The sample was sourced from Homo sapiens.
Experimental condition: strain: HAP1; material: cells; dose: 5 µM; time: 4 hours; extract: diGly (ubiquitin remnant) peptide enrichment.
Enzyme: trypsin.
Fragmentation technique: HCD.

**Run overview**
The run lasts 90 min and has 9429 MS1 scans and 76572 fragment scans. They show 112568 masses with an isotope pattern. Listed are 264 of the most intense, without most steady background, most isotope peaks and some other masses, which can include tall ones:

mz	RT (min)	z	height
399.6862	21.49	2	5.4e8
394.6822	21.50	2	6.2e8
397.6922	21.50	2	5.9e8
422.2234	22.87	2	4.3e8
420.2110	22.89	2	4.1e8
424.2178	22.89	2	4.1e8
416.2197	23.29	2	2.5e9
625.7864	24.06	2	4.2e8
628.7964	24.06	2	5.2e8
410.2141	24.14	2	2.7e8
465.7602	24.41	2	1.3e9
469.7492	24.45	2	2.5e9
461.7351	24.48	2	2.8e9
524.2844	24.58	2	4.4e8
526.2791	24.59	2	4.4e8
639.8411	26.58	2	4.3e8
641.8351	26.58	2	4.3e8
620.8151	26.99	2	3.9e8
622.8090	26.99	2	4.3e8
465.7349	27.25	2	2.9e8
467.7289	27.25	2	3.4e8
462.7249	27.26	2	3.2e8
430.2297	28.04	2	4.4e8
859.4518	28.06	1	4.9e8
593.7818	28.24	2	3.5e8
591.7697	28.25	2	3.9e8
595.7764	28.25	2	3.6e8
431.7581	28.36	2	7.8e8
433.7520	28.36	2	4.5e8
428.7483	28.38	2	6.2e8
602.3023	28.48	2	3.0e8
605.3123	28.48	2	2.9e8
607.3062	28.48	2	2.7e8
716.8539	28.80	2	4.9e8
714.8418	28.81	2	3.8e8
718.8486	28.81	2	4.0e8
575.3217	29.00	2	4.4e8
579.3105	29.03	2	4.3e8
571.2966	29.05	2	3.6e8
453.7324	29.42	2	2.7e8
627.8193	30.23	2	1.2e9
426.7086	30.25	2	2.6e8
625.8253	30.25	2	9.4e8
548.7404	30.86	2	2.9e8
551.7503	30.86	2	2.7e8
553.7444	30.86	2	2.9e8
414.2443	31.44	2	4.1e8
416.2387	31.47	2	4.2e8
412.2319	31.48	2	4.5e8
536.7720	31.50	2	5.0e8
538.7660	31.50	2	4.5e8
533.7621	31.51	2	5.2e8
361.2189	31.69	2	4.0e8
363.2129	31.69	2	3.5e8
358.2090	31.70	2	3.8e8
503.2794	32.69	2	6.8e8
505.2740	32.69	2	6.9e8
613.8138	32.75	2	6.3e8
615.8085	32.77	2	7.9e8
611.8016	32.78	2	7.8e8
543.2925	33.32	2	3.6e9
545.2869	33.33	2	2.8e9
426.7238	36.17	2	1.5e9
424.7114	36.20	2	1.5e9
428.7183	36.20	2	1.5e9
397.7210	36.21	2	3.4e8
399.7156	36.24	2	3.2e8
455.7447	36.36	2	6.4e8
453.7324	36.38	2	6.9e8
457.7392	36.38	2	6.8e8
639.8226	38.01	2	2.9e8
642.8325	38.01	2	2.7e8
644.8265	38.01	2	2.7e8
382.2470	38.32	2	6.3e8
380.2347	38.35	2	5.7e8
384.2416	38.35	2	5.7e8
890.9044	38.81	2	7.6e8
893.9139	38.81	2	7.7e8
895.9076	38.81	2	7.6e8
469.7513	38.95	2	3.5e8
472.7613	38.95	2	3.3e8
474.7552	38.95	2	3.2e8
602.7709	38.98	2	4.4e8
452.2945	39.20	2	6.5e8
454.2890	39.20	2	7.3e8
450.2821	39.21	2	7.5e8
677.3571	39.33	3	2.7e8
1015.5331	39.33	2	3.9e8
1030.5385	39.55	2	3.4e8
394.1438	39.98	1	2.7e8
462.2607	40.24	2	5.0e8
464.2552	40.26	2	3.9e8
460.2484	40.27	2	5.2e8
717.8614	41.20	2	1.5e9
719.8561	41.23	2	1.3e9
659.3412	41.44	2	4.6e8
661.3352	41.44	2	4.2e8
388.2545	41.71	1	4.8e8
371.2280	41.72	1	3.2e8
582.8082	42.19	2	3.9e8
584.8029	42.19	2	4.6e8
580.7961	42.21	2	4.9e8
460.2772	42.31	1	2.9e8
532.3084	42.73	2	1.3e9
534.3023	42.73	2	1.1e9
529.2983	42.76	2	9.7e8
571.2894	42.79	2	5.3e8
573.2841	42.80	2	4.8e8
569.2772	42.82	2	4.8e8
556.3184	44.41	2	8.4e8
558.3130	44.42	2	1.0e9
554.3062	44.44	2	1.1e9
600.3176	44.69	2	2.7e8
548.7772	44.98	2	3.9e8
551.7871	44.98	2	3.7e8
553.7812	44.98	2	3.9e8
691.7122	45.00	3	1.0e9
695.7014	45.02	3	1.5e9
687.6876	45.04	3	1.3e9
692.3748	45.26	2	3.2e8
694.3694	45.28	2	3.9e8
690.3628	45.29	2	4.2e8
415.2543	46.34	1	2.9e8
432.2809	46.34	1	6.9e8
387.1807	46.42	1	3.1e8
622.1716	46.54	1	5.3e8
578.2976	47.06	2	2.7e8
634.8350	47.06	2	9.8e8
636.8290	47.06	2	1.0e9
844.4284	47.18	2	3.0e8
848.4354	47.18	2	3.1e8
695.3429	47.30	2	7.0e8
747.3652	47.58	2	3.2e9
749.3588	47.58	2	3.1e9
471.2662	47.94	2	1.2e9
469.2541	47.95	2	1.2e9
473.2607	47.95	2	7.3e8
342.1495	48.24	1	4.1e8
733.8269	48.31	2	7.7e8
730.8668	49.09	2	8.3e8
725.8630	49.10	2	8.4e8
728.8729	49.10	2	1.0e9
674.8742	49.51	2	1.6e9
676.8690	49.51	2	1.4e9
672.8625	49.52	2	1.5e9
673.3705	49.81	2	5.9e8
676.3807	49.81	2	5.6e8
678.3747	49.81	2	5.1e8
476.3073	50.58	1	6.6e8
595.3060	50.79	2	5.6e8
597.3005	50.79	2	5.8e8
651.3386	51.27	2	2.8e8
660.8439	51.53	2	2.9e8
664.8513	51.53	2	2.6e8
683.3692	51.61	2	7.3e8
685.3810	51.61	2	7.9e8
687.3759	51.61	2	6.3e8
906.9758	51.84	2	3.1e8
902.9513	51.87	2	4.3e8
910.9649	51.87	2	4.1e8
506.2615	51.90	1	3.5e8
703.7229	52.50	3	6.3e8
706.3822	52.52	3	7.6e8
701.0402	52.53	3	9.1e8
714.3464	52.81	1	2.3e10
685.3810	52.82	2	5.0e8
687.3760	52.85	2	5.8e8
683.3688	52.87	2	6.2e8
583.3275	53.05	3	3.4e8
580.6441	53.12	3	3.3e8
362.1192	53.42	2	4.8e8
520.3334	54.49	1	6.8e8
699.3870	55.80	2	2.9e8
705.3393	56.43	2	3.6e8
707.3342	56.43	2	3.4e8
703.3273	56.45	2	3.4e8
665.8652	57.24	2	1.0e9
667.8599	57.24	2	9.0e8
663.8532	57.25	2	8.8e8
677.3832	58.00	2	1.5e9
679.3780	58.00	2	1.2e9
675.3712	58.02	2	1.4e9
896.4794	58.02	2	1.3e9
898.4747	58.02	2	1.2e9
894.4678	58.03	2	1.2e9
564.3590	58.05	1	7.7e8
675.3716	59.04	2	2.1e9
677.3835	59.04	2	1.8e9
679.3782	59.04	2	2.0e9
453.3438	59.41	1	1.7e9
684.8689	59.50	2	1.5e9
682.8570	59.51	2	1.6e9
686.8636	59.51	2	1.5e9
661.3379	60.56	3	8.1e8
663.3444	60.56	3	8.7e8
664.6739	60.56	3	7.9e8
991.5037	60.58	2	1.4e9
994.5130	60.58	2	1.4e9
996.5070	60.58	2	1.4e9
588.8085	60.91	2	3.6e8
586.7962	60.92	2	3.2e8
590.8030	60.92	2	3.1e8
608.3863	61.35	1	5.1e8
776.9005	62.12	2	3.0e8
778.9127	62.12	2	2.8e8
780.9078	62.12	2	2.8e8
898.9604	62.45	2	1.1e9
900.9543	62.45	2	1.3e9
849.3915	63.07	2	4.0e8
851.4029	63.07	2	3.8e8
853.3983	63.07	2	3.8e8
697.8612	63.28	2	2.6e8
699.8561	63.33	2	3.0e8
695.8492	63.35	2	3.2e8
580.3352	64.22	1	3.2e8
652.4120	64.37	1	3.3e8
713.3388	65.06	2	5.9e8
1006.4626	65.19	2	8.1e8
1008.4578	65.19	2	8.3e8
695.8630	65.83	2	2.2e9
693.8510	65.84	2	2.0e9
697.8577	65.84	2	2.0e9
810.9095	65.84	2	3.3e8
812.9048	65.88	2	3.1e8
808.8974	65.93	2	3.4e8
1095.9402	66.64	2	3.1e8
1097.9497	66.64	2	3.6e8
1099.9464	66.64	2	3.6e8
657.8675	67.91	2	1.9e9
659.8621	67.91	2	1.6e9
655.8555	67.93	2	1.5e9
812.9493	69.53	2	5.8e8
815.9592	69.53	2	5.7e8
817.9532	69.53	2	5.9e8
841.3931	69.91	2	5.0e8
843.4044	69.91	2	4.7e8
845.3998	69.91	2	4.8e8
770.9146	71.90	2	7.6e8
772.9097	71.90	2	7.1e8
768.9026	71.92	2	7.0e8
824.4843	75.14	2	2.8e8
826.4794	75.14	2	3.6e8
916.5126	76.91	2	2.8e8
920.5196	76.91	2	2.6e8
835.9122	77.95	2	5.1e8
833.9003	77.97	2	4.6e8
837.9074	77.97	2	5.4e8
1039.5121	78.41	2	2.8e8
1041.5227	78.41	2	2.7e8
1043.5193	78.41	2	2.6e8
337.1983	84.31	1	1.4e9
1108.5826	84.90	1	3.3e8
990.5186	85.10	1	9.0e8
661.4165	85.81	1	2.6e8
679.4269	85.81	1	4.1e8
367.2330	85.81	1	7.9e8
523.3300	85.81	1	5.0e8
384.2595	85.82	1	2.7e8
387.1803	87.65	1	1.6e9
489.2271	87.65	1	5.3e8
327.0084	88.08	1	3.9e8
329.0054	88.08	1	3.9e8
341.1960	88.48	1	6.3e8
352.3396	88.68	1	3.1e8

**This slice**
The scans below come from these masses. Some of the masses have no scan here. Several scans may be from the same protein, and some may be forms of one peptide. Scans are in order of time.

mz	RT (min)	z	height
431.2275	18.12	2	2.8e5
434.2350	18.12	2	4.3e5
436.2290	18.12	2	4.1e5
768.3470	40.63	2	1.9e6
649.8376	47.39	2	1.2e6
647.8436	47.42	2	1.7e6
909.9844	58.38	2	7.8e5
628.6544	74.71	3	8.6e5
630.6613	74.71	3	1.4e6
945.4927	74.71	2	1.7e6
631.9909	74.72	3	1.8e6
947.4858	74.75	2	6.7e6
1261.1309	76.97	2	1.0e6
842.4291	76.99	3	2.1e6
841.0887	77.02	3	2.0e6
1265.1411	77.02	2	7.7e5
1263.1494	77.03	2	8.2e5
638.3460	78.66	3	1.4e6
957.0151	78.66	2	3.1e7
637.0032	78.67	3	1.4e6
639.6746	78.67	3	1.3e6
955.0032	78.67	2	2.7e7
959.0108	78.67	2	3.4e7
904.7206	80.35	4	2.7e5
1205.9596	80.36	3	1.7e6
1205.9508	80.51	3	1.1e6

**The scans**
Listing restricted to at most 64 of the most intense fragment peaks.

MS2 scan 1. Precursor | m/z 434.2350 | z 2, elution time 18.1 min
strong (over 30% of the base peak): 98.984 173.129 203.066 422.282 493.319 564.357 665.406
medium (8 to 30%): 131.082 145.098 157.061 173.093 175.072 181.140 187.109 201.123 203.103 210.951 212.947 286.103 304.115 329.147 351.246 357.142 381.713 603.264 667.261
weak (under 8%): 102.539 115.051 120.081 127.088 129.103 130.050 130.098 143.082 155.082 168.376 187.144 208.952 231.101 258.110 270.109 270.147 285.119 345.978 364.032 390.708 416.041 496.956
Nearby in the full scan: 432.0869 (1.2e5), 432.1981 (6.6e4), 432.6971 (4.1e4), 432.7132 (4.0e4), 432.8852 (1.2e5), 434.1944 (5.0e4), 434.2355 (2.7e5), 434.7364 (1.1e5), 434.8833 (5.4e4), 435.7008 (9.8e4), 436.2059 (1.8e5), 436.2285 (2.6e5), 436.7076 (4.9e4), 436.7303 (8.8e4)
Assigned peaks: y1 181.140, y3 351.246, y4 422.282, y5 493.319, y6 564.357, y7 665.406, b2 203.066, b3 304.115, y8-H2O^2 381.713, b3-H2O 286.103, b4-H2O 357.142, a2 175.072, int AA 143.082, int TA-CO 145.098, int TA-H2O 155.082, int TA 173.093
Proposed peptides: {"SDTAAAAVR[+6.0201]": "99%"}

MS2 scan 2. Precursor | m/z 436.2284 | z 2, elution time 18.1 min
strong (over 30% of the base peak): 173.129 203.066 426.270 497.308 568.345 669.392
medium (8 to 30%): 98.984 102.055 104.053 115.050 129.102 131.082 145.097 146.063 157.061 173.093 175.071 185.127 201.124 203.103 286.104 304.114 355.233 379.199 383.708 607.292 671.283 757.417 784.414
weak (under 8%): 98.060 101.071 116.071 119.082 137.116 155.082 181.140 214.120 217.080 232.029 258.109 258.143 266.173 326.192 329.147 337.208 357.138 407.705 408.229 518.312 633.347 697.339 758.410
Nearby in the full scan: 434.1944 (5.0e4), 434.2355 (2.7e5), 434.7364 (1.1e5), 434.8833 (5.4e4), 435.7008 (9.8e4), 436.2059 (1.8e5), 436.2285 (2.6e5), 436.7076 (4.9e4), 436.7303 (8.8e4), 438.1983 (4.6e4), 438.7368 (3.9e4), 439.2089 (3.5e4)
Compared with scan 1, this peptide measures about 3.99 Da heavier. Recurring here: that scan's b2 and b3. Moved by the same mass: scan 1's y1 to 185.127, y3 to 355.233, y4 to 426.270, y5 to 497.308, y6 to 568.345.
Assigned peaks: y1 185.127, y3 355.233, y4 426.270, y5 497.308, y6 568.345, y7 669.392, y8 784.414, b2 203.066, b3 304.114, y7-H2O^2 326.192, y8-H2O^2 383.708, b3-H2O 286.104, b4-H2O 357.138, a2 175.071, int TA-CO 145.097, int TA-H2O 155.082, int TA 173.093, int AAA 214.120, int DT 217.080
Proposed peptides: {"SDTAAAAVR[+10.0083]": "99%"}

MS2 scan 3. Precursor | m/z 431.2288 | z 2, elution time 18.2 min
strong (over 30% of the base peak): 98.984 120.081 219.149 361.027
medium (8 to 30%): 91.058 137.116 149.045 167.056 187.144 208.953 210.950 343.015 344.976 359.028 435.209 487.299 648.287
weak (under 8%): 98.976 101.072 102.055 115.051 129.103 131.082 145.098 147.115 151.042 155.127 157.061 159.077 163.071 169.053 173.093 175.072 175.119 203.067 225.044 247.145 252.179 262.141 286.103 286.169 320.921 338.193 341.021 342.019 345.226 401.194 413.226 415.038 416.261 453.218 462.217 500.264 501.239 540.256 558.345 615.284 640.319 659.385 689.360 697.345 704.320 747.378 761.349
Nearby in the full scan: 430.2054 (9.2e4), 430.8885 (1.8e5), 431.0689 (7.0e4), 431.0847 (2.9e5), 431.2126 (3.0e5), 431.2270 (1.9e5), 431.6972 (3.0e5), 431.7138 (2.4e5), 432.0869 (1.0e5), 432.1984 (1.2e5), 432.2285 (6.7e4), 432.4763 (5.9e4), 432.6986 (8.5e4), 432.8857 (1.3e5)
Against scan 1, this peptide measures about 6.01 Da lighter. Shared peaks include that scan's b2. Shifted by that mass: that scan's y3 to 345.226, y4 to 416.261, y5 to 487.299, y7 to 659.385.
Assigned peaks: y1 175.119, y3 345.226, y4 416.261, y5 487.299, y7 659.385, b2 203.067, b3-H2O 286.103, a2 175.072
Proposed peptides: {"SDTAAAAVR": "90%"}

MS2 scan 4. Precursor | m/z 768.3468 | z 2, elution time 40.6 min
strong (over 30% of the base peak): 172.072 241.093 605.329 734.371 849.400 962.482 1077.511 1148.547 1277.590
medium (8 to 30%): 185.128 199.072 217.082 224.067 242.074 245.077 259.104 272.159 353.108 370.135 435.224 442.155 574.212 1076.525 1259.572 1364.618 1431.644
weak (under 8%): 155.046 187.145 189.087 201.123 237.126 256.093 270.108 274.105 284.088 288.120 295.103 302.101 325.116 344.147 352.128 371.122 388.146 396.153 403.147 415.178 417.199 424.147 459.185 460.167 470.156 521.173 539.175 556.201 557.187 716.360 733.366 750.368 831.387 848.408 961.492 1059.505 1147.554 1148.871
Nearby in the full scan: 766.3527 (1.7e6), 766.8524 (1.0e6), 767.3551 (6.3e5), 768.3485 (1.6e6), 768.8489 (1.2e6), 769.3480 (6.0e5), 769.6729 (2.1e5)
Assigned peaks: y1 185.128, y2 272.159, y3 435.224, y5 605.329, y6 734.371, y7 849.400, y8 962.482, y9 1077.511, y10 1148.547, y11 1277.590, y12 1364.618, b2 172.072, b3 259.104, b4 388.146, b5 459.185, b6 574.212, y6-H2O 716.360, y7-H2O 831.387, y9-H2O 1059.505, y11-H2O 1259.572, b2-NH3 155.046, b3-H2O 241.093, b4-H2O 370.135, b4-NH3 371.122, b5-NH3 442.155, b6-H2O 556.201, b6-NH3 557.187, int SE-CO 189.087, int SE-H2O 199.072, int SE 217.082, int DE 245.077, int GSE-H2O 256.093, int SEA-H2O 270.108, int GSE 274.105, int DEG-H2O 284.088, int SEA 288.120, int DEG 302.101, int DID 344.147, int SEAD 403.147
Proposed peptides: {"NGSEADIDEGLYSR[+10.0083]": "99%"}

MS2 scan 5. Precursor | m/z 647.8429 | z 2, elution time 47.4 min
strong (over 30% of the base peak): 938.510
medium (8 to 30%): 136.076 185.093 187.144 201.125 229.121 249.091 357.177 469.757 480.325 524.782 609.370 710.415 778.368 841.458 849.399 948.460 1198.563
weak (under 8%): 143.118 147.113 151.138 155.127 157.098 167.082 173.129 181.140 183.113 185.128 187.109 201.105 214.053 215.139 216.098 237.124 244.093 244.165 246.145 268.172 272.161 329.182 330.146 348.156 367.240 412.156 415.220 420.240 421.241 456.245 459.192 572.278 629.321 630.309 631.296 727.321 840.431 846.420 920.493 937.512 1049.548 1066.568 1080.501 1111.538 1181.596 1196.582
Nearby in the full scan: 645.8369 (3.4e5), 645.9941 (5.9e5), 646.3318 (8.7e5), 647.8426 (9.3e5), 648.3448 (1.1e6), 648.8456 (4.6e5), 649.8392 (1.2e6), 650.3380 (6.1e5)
Assigned peaks: y1 181.140, y2 268.172, y3 367.240, y4 480.325, y5 609.370, y6 710.415, y7 841.458, y8 938.510, y8^2 469.757, y9 1066.568, y10 1181.596, b2 229.121, b3 357.177, y8-H2O 920.493, y9-NH3 1049.548, y9-H2O^2 524.782, a2 201.125, a3 329.182, int VS 187.109, int DQ-CO 216.098, int DQ 244.093, int PMTE 459.192, int PMTEI 572.278
Proposed peptides: {"LDQPMTEIVSR[+6.0201]": "99%"}

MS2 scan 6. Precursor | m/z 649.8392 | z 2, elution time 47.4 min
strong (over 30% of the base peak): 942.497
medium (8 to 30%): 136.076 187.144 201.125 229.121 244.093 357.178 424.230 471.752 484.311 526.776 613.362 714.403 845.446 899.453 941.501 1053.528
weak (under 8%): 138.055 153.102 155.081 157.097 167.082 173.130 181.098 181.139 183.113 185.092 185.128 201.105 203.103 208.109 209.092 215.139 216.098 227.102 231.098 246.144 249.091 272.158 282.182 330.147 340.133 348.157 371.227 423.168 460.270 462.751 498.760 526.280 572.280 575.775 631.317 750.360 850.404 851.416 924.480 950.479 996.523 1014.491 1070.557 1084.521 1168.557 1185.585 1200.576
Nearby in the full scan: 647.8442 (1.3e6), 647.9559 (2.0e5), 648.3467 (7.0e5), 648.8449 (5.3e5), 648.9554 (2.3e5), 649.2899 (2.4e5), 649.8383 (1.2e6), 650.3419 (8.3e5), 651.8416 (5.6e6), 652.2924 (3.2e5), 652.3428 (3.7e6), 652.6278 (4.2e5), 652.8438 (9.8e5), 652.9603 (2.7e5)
Relative to scan 5, the neutral mass is about 3.99 Da heavier. The peaks in common include scan 5's b2 and b3. Moved by the same mass: scan 5's y1 to 185.128, y2 to 272.158, y3 to 371.227, y4 to 484.311, y5 to 613.362.
Assigned peaks: y1 185.128, y2 272.158, y3 371.227, y4 484.311, y5 613.362, y6 714.403, y7 845.446, y8 942.497, y8^2 471.752, y9 1070.557, y10 1185.585, b2 229.121, b3 357.178, y8-H2O 924.480, y8-H2O^2 462.751, y9-NH3 1053.528, y9-H2O^2 526.776, y10-NH3 1168.557, a2 201.125, int TE-CO 203.103, int DQ-CO 216.098, int TE 231.098, int DQ 244.093, int PMT 330.147, int PMTEI 572.280
Proposed peptides: {"LDQPMTEIVSR[+10.0083]": "99%"}

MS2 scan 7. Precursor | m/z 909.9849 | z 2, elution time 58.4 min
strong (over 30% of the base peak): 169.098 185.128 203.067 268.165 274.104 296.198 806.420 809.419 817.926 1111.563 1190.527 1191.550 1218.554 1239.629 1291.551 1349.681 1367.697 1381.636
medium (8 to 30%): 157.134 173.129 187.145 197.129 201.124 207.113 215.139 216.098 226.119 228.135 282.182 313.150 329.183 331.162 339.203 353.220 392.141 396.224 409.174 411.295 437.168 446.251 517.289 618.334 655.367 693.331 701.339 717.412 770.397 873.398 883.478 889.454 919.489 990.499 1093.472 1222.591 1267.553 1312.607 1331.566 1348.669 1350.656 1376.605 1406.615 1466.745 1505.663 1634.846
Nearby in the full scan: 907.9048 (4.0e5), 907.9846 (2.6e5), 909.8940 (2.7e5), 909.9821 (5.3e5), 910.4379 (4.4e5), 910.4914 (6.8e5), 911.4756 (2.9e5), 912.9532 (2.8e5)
Assigned peaks: y3 411.295, y5 655.367, y6 770.397, y7 883.478, y9 1111.563, y10 1239.629, y11 1367.697, y12 1466.745, y14^2 817.926, b2 185.128, b3 282.182, b4 353.220, b15 1634.846, y10-NH3 1222.591, y11-H2O 1349.681, y11-NH3 1350.656, y14-NH3^2 809.419, a2 157.134, int PAV 268.165, int PAVQ 396.224
Proposed peptides: {"ALPAVQQNNLDEDLIR[+10.0083]": "99%"}

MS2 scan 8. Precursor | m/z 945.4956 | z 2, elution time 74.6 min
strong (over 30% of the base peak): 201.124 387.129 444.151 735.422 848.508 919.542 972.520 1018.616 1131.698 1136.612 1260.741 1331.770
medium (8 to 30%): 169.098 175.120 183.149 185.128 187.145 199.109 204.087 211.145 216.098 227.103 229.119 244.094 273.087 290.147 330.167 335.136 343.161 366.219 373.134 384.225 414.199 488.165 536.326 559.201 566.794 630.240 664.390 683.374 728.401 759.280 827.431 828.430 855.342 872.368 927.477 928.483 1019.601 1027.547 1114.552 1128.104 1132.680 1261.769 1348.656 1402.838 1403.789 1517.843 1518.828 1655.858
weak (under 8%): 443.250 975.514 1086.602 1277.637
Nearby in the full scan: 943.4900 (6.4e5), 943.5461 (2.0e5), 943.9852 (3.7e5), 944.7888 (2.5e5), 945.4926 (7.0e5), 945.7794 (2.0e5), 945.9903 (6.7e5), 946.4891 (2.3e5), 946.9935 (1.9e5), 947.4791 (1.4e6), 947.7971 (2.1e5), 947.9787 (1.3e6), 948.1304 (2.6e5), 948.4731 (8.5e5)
Assigned peaks: y3 366.219, y5 536.326, y6 664.390, y7 735.422, y8 848.508, y9 919.542, y10 1018.616, y11 1131.698, y12 1260.741, y13 1331.770, y14 1402.838, y15 1517.843, b2 244.094, b3 373.134, b4 488.165, b5 559.201, b6 630.240, b7 759.280, b8 872.368, b8-NH3 855.342, a2 216.098, int AL 185.128, int ALAQ 384.225
Proposed peptides: {"NEEDAAELVALAQAVNAR[+6.0201]": "90%"}

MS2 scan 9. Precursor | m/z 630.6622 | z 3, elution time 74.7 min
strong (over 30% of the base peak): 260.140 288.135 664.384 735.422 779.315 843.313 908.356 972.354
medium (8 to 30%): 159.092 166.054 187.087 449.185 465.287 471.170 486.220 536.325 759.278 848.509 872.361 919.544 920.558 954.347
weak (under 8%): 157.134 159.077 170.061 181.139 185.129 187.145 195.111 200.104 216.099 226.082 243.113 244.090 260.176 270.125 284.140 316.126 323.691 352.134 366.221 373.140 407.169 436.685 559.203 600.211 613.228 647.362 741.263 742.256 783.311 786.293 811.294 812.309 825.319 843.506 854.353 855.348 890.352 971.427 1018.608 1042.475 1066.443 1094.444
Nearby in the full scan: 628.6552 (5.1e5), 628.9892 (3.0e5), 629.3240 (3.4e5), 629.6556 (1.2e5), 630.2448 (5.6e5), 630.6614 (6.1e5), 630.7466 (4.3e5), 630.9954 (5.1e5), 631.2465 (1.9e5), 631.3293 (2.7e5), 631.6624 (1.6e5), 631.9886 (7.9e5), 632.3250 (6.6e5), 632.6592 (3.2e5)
The same neutral mass as scan 8, at another charge and at about the same time. The peaks in common include that scan's b8, y3, y5, y6, y7, y8, y9 and y10.
Assigned peaks: y1 181.139, y3 366.221, y4 465.287, y5 536.325, y6 664.384, y7 735.422, y8 848.509, y9 919.544, y10 1018.608, b2 244.090, b3 373.140, b5 559.203, b7 759.278, b8 872.361, b9 971.427, b10 1042.475, y6-NH3 647.362, b2-H2O 226.082, b7-H2O 741.263, b7-NH3 742.256, b8-H2O 854.353, b8-NH3 855.348, a2 216.099
Proposed peptides: {"NEEDAAELVALAQAVNAR[+6.0201]": "99%"}

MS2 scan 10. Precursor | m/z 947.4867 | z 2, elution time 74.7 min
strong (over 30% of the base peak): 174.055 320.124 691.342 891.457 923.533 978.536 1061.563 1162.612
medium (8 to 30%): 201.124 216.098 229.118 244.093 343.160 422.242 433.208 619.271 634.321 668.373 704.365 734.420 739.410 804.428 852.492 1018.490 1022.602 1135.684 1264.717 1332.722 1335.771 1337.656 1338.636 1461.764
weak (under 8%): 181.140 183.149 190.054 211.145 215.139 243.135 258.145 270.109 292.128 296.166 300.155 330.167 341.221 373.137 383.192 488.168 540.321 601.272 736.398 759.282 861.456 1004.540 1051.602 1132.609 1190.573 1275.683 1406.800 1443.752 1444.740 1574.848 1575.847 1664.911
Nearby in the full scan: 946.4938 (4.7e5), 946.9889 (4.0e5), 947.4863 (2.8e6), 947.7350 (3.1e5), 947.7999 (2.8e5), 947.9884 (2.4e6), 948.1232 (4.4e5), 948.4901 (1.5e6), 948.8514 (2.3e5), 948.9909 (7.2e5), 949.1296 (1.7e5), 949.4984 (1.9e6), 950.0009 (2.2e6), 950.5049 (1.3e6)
Against scan 8, this peptide measures about 3.98 Da heavier. The peaks in common include scan 8's b2, b3, b4 and b7. Moved by the same mass: that scan's y5 to 540.321, y6 to 668.373, y7 to 739.410, y8 to 852.492, y9 to 923.533.
Assigned peaks: y5 540.321, y6 668.373, y7 739.410, y8 852.492, y9 923.533, y10 1022.602, y11 1135.684, y12 1264.717, y13 1335.771, y14 1406.800, b2 244.093, b3 373.137, b4 488.168, b7 759.282, a2 216.098
Proposed peptides: {"NEEDAAELVALAQAVNAR[+10.0083]": "99%"}

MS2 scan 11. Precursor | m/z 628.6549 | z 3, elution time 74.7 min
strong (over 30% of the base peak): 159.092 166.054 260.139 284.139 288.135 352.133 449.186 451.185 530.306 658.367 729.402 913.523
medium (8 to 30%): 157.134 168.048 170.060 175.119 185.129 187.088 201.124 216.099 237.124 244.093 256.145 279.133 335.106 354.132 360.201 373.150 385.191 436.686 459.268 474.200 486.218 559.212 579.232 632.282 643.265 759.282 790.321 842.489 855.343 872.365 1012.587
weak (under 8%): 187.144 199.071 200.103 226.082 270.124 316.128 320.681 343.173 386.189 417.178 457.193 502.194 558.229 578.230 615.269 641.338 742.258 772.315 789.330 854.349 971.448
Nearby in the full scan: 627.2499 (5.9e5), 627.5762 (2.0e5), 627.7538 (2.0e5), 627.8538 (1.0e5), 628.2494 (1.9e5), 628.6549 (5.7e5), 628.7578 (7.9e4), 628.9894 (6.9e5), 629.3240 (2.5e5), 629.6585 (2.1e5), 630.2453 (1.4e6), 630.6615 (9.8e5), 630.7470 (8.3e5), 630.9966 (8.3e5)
Relative to scan 9, the neutral mass is about 6.02 Da lighter. The peaks in common include that scan's b2, b7 and b8. Shifted by that mass: scan 9's y1 to 175.119, y3 to 360.201, y4 to 459.268, y5 to 530.306, y6 to 658.367.
Assigned peaks: y1 175.119, y3 360.201, y4 459.268, y5 530.306, y6 658.367, y7 729.402, y8 842.489, y9 913.523, y10 1012.587, b2 244.093, b7 759.282, b8 872.365, y3-NH3 343.173, y6-NH3 641.338, b2-H2O 226.082, b7-NH3 742.258, b8-H2O 854.349, b8-NH3 855.343, a2 216.099
Proposed peptides: {"NEEDAAELVALAQAVNAR": "99%"}

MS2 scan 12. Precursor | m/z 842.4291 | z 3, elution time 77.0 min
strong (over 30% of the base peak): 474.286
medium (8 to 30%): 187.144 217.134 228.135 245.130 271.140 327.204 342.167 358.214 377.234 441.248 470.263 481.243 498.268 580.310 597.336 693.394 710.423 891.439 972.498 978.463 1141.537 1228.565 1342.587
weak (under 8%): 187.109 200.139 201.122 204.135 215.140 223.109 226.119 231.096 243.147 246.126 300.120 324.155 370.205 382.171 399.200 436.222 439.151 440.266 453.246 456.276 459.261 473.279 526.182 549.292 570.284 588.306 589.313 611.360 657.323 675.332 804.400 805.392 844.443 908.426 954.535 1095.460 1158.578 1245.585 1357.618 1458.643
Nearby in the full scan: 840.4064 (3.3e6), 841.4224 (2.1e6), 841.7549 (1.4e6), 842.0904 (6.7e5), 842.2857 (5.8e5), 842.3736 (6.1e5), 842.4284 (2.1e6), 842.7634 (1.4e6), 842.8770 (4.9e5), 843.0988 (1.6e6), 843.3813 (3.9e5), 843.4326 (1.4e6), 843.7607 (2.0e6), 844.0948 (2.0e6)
Assigned peaks: y3 377.234, y4 474.286, y5 589.313, y7 804.400, y8 891.439, y9 978.463, y10 1141.537, y11 1228.565, y12 1357.618, y13 1458.643, y16^2 908.426, b3 271.140, b4 399.200, b5 498.268, b6 597.336, b7 710.423, b9 954.535, y4-H2O 456.276, b4-NH3 382.171, b5-NH3 481.243, b6-NH3 580.310, b7-NH3 693.394, a3 243.147, int LT-CO 187.144, int VQ-CO 200.139, int LT 215.140, int PF-CO 217.134, int VQ 228.135, int TE 231.096, int PF 245.130, int PPE 324.155, int VQV 327.204, int IPF 358.214, int NVQV 441.248, int PFLT 459.261, int PFLTE 588.306, int PFLTES 675.332
Proposed peptides: {"GNVQVVIPFLTESYSSSQDPPEK[+4.0251]": "99%"}

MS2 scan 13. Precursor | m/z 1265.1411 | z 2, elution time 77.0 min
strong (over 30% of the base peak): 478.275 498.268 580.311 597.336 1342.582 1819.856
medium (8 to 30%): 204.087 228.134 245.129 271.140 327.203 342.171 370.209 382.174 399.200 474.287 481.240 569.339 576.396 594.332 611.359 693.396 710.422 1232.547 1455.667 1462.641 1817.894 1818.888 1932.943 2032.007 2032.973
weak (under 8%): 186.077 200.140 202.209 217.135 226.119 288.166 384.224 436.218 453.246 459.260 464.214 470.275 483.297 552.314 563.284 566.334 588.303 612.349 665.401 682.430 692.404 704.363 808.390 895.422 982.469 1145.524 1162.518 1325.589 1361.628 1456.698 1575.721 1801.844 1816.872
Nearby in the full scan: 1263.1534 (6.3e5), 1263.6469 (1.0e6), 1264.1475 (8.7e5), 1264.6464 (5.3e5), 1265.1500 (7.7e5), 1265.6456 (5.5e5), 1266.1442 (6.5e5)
Against scan 12, this peptide measures about 4.00 Da heavier. The peaks in common include that scan's b3, b4, b5, b6 and b7. Shifted by that mass: scan 12's y7 to 808.390, y8 to 895.422, y9 to 982.469, y10 to 1145.524, y11 to 1232.547.
Assigned peaks: y4 478.275, y7 808.390, y8 895.422, y9 982.469, y10 1145.524, y11 1232.547, y13 1462.641, y14 1575.721, y16 1819.856, y17 1932.943, y18 2032.007, b3 271.140, b4 399.200, b5 498.268, b6 597.336, b7 710.422, y16-H2O 1801.844, b4-NH3 382.174, b5-NH3 481.240, b6-NH3 580.311, b7-H2O 692.404, b7-NH3 693.396, a5 470.275, a6 569.339, a7 682.430, int VQ-CO 200.140, int PF-CO 217.135, int VQ 228.134, int PF 245.129, int VQV 327.203, int PFLT 459.260, int PFLTE 588.303
Proposed peptides: {"GNVQVVIPFLTESYSSSQDPPEK[+8.0142]": "98%"}

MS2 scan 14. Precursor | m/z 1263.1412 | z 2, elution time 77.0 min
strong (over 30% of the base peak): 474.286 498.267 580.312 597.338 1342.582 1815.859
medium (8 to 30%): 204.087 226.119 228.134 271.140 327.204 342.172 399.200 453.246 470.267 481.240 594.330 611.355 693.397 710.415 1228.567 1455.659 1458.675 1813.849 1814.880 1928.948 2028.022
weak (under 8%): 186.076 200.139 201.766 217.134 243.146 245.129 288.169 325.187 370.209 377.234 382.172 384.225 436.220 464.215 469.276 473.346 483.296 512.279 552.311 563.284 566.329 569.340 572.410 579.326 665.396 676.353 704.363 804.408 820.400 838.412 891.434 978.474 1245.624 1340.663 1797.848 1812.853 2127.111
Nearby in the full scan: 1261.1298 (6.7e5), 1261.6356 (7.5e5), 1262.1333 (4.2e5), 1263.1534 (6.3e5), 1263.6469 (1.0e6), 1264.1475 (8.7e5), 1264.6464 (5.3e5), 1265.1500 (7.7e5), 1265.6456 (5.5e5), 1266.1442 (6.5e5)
Same neutral mass as scan 12, in a different charge state and at about the same time. Recurring here: that scan's b6, b7, y3, y4, y7, y8, y9 and y11.
Assigned peaks: y3 377.234, y4 474.286, y7 804.408, y8 891.434, y9 978.474, y11 1228.567, y13 1458.675, y16 1815.859, y17 1928.948, y18 2028.022, y19 2127.111, b3 271.140, b4 399.200, b5 498.267, b6 597.338, b7 710.415, y16-H2O 1797.848, b4-NH3 382.172, b5-NH3 481.240, b6-H2O 579.326, b6-NH3 580.312, b7-NH3 693.397, a3 243.146, a6 569.340, int VQ-CO 200.139, int PF-CO 217.134, int VQ 228.134, int PF 245.129, int VQV 327.204
Proposed peptides: {"GNVQVVIPFLTESYSSSQDPPEK[+4.0251]": "95%"}

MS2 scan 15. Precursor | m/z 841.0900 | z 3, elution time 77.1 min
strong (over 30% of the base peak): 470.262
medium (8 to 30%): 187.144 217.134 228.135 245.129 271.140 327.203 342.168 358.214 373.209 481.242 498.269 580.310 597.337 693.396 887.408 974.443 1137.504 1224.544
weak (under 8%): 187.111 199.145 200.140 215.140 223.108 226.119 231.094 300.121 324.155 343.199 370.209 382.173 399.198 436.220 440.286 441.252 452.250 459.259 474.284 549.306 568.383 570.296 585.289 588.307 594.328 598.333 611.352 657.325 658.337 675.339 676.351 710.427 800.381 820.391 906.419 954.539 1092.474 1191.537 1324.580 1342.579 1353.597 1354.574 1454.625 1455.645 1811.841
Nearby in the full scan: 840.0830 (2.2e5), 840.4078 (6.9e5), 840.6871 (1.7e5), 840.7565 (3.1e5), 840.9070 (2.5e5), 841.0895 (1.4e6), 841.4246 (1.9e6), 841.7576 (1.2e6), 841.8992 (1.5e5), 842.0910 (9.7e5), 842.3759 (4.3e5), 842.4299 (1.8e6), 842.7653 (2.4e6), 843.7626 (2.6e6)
Compared with scan 12, this peptide measures about 4.02 Da lighter. Shared peaks include that scan's b3, b4, b5, b6, b7 and b9. Moved by the same mass: that scan's y3 to 373.209, y4 to 470.262, y5 to 585.289, y7 to 800.381, y8 to 887.408.
Assigned peaks: y3 373.209, y3^2 187.111, y4 470.262, y5 585.289, y7 800.381, y8 887.408, y9 974.443, y10 1137.504, y11 1224.544, y12 1353.597, y13 1454.625, y16 1811.841, y16^2 906.419, b3 271.140, b4 399.198, b5 498.269, b6 597.337, b7 710.427, b9 954.539, y4-H2O 452.250, b4-NH3 382.173, b5-NH3 481.242, b6-NH3 580.310, b7-NH3 693.396, int LT-CO 187.144, int VV 199.145, int VQ-CO 200.140, int LT 215.140, int PF-CO 217.134, int VQ 228.135, int PF 245.129, int PPE 324.155, int VQV 327.203, int IPF 358.214, int QVVI 440.286, int PFLT 459.259, int PFLTE 588.307, int PFLTES 675.339
Proposed peptides: {"GNVQVVIPFLTESYSSSQDPPEK": "99%"}

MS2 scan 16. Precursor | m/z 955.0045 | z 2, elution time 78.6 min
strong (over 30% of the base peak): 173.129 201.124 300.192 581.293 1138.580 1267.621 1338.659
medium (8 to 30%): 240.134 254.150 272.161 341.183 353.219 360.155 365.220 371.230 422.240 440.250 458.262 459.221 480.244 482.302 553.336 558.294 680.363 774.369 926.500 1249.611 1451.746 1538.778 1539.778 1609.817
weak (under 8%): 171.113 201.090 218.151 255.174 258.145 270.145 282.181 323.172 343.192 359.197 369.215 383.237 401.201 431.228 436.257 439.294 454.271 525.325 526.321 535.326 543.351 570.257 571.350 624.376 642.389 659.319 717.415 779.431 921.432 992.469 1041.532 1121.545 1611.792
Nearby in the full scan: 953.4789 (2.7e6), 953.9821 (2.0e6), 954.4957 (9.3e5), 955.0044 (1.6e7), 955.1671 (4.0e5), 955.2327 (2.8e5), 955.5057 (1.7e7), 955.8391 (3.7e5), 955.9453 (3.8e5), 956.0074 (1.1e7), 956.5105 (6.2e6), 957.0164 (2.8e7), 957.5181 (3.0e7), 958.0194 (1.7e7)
Assigned peaks: y2 218.151, y3 365.220, y4 480.244, y5 581.293, y6 680.363, y7 779.431, y8 926.500, y9 1041.532, y10 1138.580, y11 1267.621, y12 1338.659, y13 1451.746, y14 1538.778, y15 1609.817, b2 201.124, b3 300.192, b4 371.230, b5 458.262, b6 571.350, b7 642.389, y10-NH3 1121.545, y11-H2O 1249.611, b3-H2O 282.181, b4-H2O 353.219, b5-H2O 440.250, b6-H2O 553.336, b7-H2O 624.376, a2 173.129, a6 543.351, int VA 171.113, int AE 201.090, int VAS-H2O 240.134, int ASL-H2O 254.150, int VAS 258.145, int ASL 272.161, int PDF 360.155, int SLAE 401.201, int PDFVV 558.294, y14 M+1 1539.778
Proposed peptides: {"SLVASLAEPDFVVTDFAK": "99%"}

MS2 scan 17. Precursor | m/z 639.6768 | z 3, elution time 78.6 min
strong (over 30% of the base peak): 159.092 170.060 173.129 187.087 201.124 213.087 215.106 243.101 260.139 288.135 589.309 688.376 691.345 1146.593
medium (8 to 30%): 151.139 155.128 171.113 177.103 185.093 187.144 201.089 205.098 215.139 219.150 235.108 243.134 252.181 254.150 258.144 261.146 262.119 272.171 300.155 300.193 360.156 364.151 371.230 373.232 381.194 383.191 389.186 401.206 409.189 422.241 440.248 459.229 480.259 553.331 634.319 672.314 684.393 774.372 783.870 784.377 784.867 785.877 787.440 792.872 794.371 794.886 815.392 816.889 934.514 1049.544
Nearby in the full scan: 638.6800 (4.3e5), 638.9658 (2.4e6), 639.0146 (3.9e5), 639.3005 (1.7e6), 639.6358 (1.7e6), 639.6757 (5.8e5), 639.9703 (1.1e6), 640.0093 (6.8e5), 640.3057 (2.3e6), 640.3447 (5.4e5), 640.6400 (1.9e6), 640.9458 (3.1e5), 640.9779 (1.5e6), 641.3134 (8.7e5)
Relative to scan 16, this peptide measures about 8.01 Da heavier. Shared peaks include scan 16's b2, b3 and b4. Shifted by that mass: that scan's y3 to 373.232, y5 to 589.309, y6 to 688.376, y7 to 787.440, y8 to 934.514.
Assigned peaks: y1 155.128, y3 373.232, y5 589.309, y6 688.376, y7 787.440, y8 934.514, y9 1049.544, y10 1146.593, b2 201.124, b3 300.193, b4 371.230, b5-H2O 440.248, b6-H2O 553.331, a2 173.129, int VAS 258.144, int PDF 360.156, int TDF 364.151, int SLAE 401.206
Proposed peptides: {"SLVASLAEPDFVVTDFAK[+8.0142]": "99%"}

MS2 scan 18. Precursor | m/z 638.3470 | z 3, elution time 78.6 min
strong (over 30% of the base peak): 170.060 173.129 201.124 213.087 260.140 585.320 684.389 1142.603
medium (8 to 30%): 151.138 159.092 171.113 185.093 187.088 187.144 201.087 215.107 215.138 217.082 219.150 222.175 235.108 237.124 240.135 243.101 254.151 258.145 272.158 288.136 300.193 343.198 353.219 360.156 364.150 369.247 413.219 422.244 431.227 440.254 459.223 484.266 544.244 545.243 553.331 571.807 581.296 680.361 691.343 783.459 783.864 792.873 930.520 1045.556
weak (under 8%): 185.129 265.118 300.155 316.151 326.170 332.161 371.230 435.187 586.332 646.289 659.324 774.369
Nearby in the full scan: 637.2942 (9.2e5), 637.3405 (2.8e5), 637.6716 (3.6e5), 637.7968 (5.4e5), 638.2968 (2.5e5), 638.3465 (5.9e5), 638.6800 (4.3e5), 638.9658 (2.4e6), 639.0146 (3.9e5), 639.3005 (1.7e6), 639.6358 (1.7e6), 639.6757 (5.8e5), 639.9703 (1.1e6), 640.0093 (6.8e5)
Against scan 16, this peptide measures about 4.02 Da heavier. Recurring here: that scan's b2, b3 and b4. Shifted by that mass: scan 16's y2 to 222.175, y3 to 369.247, y4 to 484.266, y5 to 585.320, y6 to 684.389.
Assigned peaks: y1 151.138, y2 222.175, y3 369.247, y3^2 185.129, y4 484.266, y5 585.320, y6 684.389, y7 783.459, y8 930.520, y9 1045.556, y10 1142.603, y10^2 571.807, b2 201.124, b3 300.193, b4 371.230, b4-H2O 353.219, b5-H2O 440.254, b6-H2O 553.331, a2 173.129, int VA 171.113, int PD-CO 185.093, int AE 201.087, int PD 213.087, int TD 217.082, int VAS-H2O 240.135, int VAS 258.145, int VTD 316.151, int ASLA 343.198, int PDF 360.156, int TDF 364.150, int TDFA 435.187, int PDFV 459.223
Proposed peptides: {"SLVASLAEPDFVVTDFAK[+4.0251]": "99%"}

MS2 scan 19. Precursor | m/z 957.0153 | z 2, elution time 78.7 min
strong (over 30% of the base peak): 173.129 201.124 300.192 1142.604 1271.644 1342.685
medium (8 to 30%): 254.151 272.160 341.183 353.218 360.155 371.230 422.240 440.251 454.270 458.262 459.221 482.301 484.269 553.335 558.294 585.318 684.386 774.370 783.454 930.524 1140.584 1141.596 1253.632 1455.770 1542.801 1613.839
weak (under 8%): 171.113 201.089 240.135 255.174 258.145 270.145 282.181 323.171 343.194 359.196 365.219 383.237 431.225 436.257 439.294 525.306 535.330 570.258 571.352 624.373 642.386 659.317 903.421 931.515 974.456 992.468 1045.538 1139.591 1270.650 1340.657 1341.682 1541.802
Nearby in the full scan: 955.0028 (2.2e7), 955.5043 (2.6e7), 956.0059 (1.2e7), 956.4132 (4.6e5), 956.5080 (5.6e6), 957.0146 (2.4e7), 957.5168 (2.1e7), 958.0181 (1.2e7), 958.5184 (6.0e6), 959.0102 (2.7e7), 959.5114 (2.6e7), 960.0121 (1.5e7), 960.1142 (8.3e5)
The same neutral mass as scan 18, at another charge and at about the same time. Recurring here: scan 18's b3, b4, y4, y5, y6, y7, y8 and y10.
Assigned peaks: y4 484.269, y5 585.318, y6 684.386, y7 783.454, y8 930.524, y10 1142.604, y11 1271.644, y12 1342.685, y13 1455.770, y14 1542.801, y15 1613.839, b2 201.124, b3 300.192, b4 371.230, b5 458.262, b6 571.352, b7 642.386, y11-H2O 1253.632, b3-H2O 282.181, b4-H2O 353.218, b5-H2O 440.251, b6-H2O 553.335, b7-H2O 624.373, a2 173.129, int VA 171.113, int AE 201.089, int VAS-H2O 240.135, int ASL-H2O 254.151, int VAS 258.145, int ASL 272.160, int PDF 360.155, int PDFV 459.221, int PDFVV 558.294
Proposed peptides: {"SLVASLAEPDFVVTDFAK[+4.0251]": "99%"}

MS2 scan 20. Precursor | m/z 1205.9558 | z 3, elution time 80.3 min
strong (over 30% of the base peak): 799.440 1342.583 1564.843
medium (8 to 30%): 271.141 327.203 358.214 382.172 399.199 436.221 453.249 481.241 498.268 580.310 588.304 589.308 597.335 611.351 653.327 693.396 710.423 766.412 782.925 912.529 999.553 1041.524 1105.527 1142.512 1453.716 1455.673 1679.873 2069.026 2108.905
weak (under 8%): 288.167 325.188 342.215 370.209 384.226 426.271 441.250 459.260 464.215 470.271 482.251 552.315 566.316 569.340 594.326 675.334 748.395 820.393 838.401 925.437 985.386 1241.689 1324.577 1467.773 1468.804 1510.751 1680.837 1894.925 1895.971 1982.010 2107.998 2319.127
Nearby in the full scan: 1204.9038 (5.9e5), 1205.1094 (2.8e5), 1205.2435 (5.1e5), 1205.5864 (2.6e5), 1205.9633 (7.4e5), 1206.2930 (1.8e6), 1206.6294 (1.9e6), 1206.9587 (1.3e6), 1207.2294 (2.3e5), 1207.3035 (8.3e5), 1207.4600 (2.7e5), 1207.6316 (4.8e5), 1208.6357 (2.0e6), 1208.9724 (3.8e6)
Relative to scan 15, the neutral mass is about 1094.60 Da heavier. The peaks in common include that scan's b3, b4, b5, b6 and b7. Shifted by that mass: scan 15's y4 to 1564.843 (y12 here), y5 to 1679.873 (y13 here), y8 to 1982.010 (y16 here), y9 to 2069.026 (y17 here), y11 to 2319.127 (y19 here).
Assigned peaks: y4 589.308, y6 799.440, y7 912.529, y8 999.553, y9 1241.689, y11 1467.773, y12 1564.843, y12^2 782.925, y13 1679.873, y16 1982.010, y17 2069.026, y19 2319.127, y24^2 1453.716, b3 271.141, b4 399.199, b5 498.268, b6 597.335, b7 710.423, b4-NH3 382.172, b5-NH3 481.241, b6-NH3 580.310, b7-NH3 693.396, a5 470.271, a6 569.340, int VQV 327.203, int IPF 358.214, int VQVV 426.271, int NVQV 441.250, int PFLT 459.260, int PFLTE 588.304, int PPEK[+114.0429]S 653.327, int PFLTES 675.334, int PPEK[+114.0429]SI 766.412
Proposed peptides: {"GNVQVVIPFLTESYSSSQDPPEK[+114.0429]SIPIC[+125.0477]TLK": "90%"}

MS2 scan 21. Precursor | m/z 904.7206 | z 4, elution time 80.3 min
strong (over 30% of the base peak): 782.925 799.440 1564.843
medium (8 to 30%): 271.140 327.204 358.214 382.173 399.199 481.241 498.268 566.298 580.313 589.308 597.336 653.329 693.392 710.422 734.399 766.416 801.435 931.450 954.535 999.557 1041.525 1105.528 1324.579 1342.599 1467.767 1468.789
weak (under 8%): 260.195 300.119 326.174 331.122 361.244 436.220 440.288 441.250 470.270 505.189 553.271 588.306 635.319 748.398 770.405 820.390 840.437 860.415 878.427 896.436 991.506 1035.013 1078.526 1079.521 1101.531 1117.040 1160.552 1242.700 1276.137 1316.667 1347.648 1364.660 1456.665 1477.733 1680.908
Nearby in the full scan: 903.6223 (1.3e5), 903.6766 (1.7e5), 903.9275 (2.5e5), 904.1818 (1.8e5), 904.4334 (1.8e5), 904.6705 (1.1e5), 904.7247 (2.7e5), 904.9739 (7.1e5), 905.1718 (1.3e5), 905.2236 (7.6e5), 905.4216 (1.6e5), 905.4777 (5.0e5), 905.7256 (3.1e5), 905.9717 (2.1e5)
Same neutral mass as scan 20, in a different charge state and at about the same time. Recurring here: scan 20's b5, b6, b7, y4, y6, y8, y12 and y12^2.
Assigned peaks: y2 260.195, y3 361.244, y4 589.308, y6 799.440, y8 999.557, y11^2 734.399, y12 1564.843, y12^2 782.925, y13^2 840.437, y16^2 991.506, y17^2 1035.013, b3 271.140, b4 399.199, b5 498.268, b6 597.336, b7 710.422, b9 954.535, b4-NH3 382.173, b5-NH3 481.241, b6-NH3 580.313, b7-NH3 693.392, a5 470.270, int VQV 327.204, int IPF 358.214, int QVVI 440.288, int PPEK[+114.0429] 566.298, int PFLTE 588.306, int PPEK[+114.0429]S 653.329
Proposed peptides: {"GNVQVVIPFLTESYSSSQDPPEK[+114.0429]SIPIC[+125.0477]TLK": "90%"}

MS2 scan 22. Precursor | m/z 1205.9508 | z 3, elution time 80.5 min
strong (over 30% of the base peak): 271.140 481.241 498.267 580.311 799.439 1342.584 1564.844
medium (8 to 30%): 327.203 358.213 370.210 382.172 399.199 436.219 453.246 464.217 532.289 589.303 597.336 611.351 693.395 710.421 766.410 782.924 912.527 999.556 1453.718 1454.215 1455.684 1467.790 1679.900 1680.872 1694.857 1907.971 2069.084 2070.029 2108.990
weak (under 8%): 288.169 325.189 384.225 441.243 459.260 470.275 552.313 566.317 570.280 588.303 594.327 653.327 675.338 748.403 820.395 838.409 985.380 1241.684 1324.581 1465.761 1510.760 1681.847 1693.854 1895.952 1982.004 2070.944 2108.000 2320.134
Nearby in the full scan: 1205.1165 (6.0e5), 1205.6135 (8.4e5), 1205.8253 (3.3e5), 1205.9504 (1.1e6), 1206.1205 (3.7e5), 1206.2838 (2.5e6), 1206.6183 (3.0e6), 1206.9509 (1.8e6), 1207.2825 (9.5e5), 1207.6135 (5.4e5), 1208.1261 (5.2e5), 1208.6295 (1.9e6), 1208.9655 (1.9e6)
The same precursor as scan 20 and at about the same time. Shared peaks include that scan's y7, y8, y9, y11, y12, y12^2, y16 and y24^2.
Assigned peaks: y4 589.303, y6 799.439, y7 912.527, y8 999.556, y9 1241.684, y11 1467.790, y12 1564.844, y12^2 782.924, y16 1982.004, y24^2 1453.718, b3 271.140, b4 399.199, b5 498.267, b6 597.336, b7 710.421, b4-NH3 382.172, b5-NH3 481.241, b6-NH3 580.311, b7-NH3 693.395, a5 470.275, int VQV 327.203, int IPF 358.213, int NVQV 441.243, int PFLT 459.260, int PFLTE 588.303, int PPEK[+114.0429]S 653.327, int PFLTES 675.338, int PPEK[+114.0429]SI 766.410, y24^2 M+1 1454.215
Proposed peptides: {"GNVQVVIPFLTESYSSSQDPPEK[+114.0429]SIPIC[+125.0477]TLK": "90%"}

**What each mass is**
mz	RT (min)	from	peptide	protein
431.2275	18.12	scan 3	SDTAAAAVR	UBA1
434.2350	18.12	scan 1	SDTAAAAVR[+6.0201]	UBA1
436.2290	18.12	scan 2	SDTAAAAVR[+10.0083]	UBA1
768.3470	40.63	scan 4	NGSEADIDEGLYSR[+10.0083]	UBA1
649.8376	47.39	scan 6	LDQPMTEIVSR[+10.0083]	UBA1
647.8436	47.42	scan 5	LDQPMTEIVSR[+6.0201]	UBA1
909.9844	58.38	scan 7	ALPAVQQNNLDEDLIR[+10.0083]	UBA1
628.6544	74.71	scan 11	NEEDAAELVALAQAVNAR	UBA1
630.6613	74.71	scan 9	NEEDAAELVALAQAVNAR[+6.0201]	UBA1
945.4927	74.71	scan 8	NEEDAAELVALAQAVNAR[+6.0201]	UBA1
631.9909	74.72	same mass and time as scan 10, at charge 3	NEEDAAELVALAQAVNAR[+10.0083]	UBA1
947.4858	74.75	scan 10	NEEDAAELVALAQAVNAR[+10.0083]	UBA1
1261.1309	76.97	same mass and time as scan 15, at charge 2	GNVQVVIPFLTESYSSSQDPPEK	UBA1
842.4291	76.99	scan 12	GNVQVVIPFLTESYSSSQDPPEK[+4.0251]	UBA1
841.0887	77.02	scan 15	GNVQVVIPFLTESYSSSQDPPEK	UBA1
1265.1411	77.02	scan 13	GNVQVVIPFLTESYSSSQDPPEK[+8.0142]	UBA1
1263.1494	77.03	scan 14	GNVQVVIPFLTESYSSSQDPPEK[+4.0251]	UBA1
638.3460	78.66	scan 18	SLVASLAEPDFVVTDFAK[+4.0251]	UBA1
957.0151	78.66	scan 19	SLVASLAEPDFVVTDFAK[+4.0251]	UBA1
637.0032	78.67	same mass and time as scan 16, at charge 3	SLVASLAEPDFVVTDFAK	UBA1
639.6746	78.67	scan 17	SLVASLAEPDFVVTDFAK[+8.0142]	UBA1
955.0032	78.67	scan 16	SLVASLAEPDFVVTDFAK	UBA1
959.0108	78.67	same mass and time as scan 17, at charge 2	SLVASLAEPDFVVTDFAK[+8.0142]	UBA1
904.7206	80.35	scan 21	GNVQVVIPFLTESYSSSQDPPEK[+114.0429]SIPIC[+125.0477]TLK	UBA1
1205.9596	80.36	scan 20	GNVQVVIPFLTESYSSSQDPPEK[+114.0429]SIPIC[+125.0477]TLK	UBA1
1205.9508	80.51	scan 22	GNVQVVIPFLTESYSSSQDPPEK[+114.0429]SIPIC[+125.0477]TLK	UBA1

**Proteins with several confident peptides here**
- Scans 1, 2, 3, 4, 5, 6, 7, 8, 9, 10, 11, 12, 13, 14, 15, 16, 17, 18, 19, 20, 21 and 22: 8 peptides of Ubiquitin-like modifier-activating enzyme 1 (UBA1, P22314). These scans cover residues 44-57, 305-322, 351-384, 529-537, 605-635 and 1011-1021 of its 1058 residues.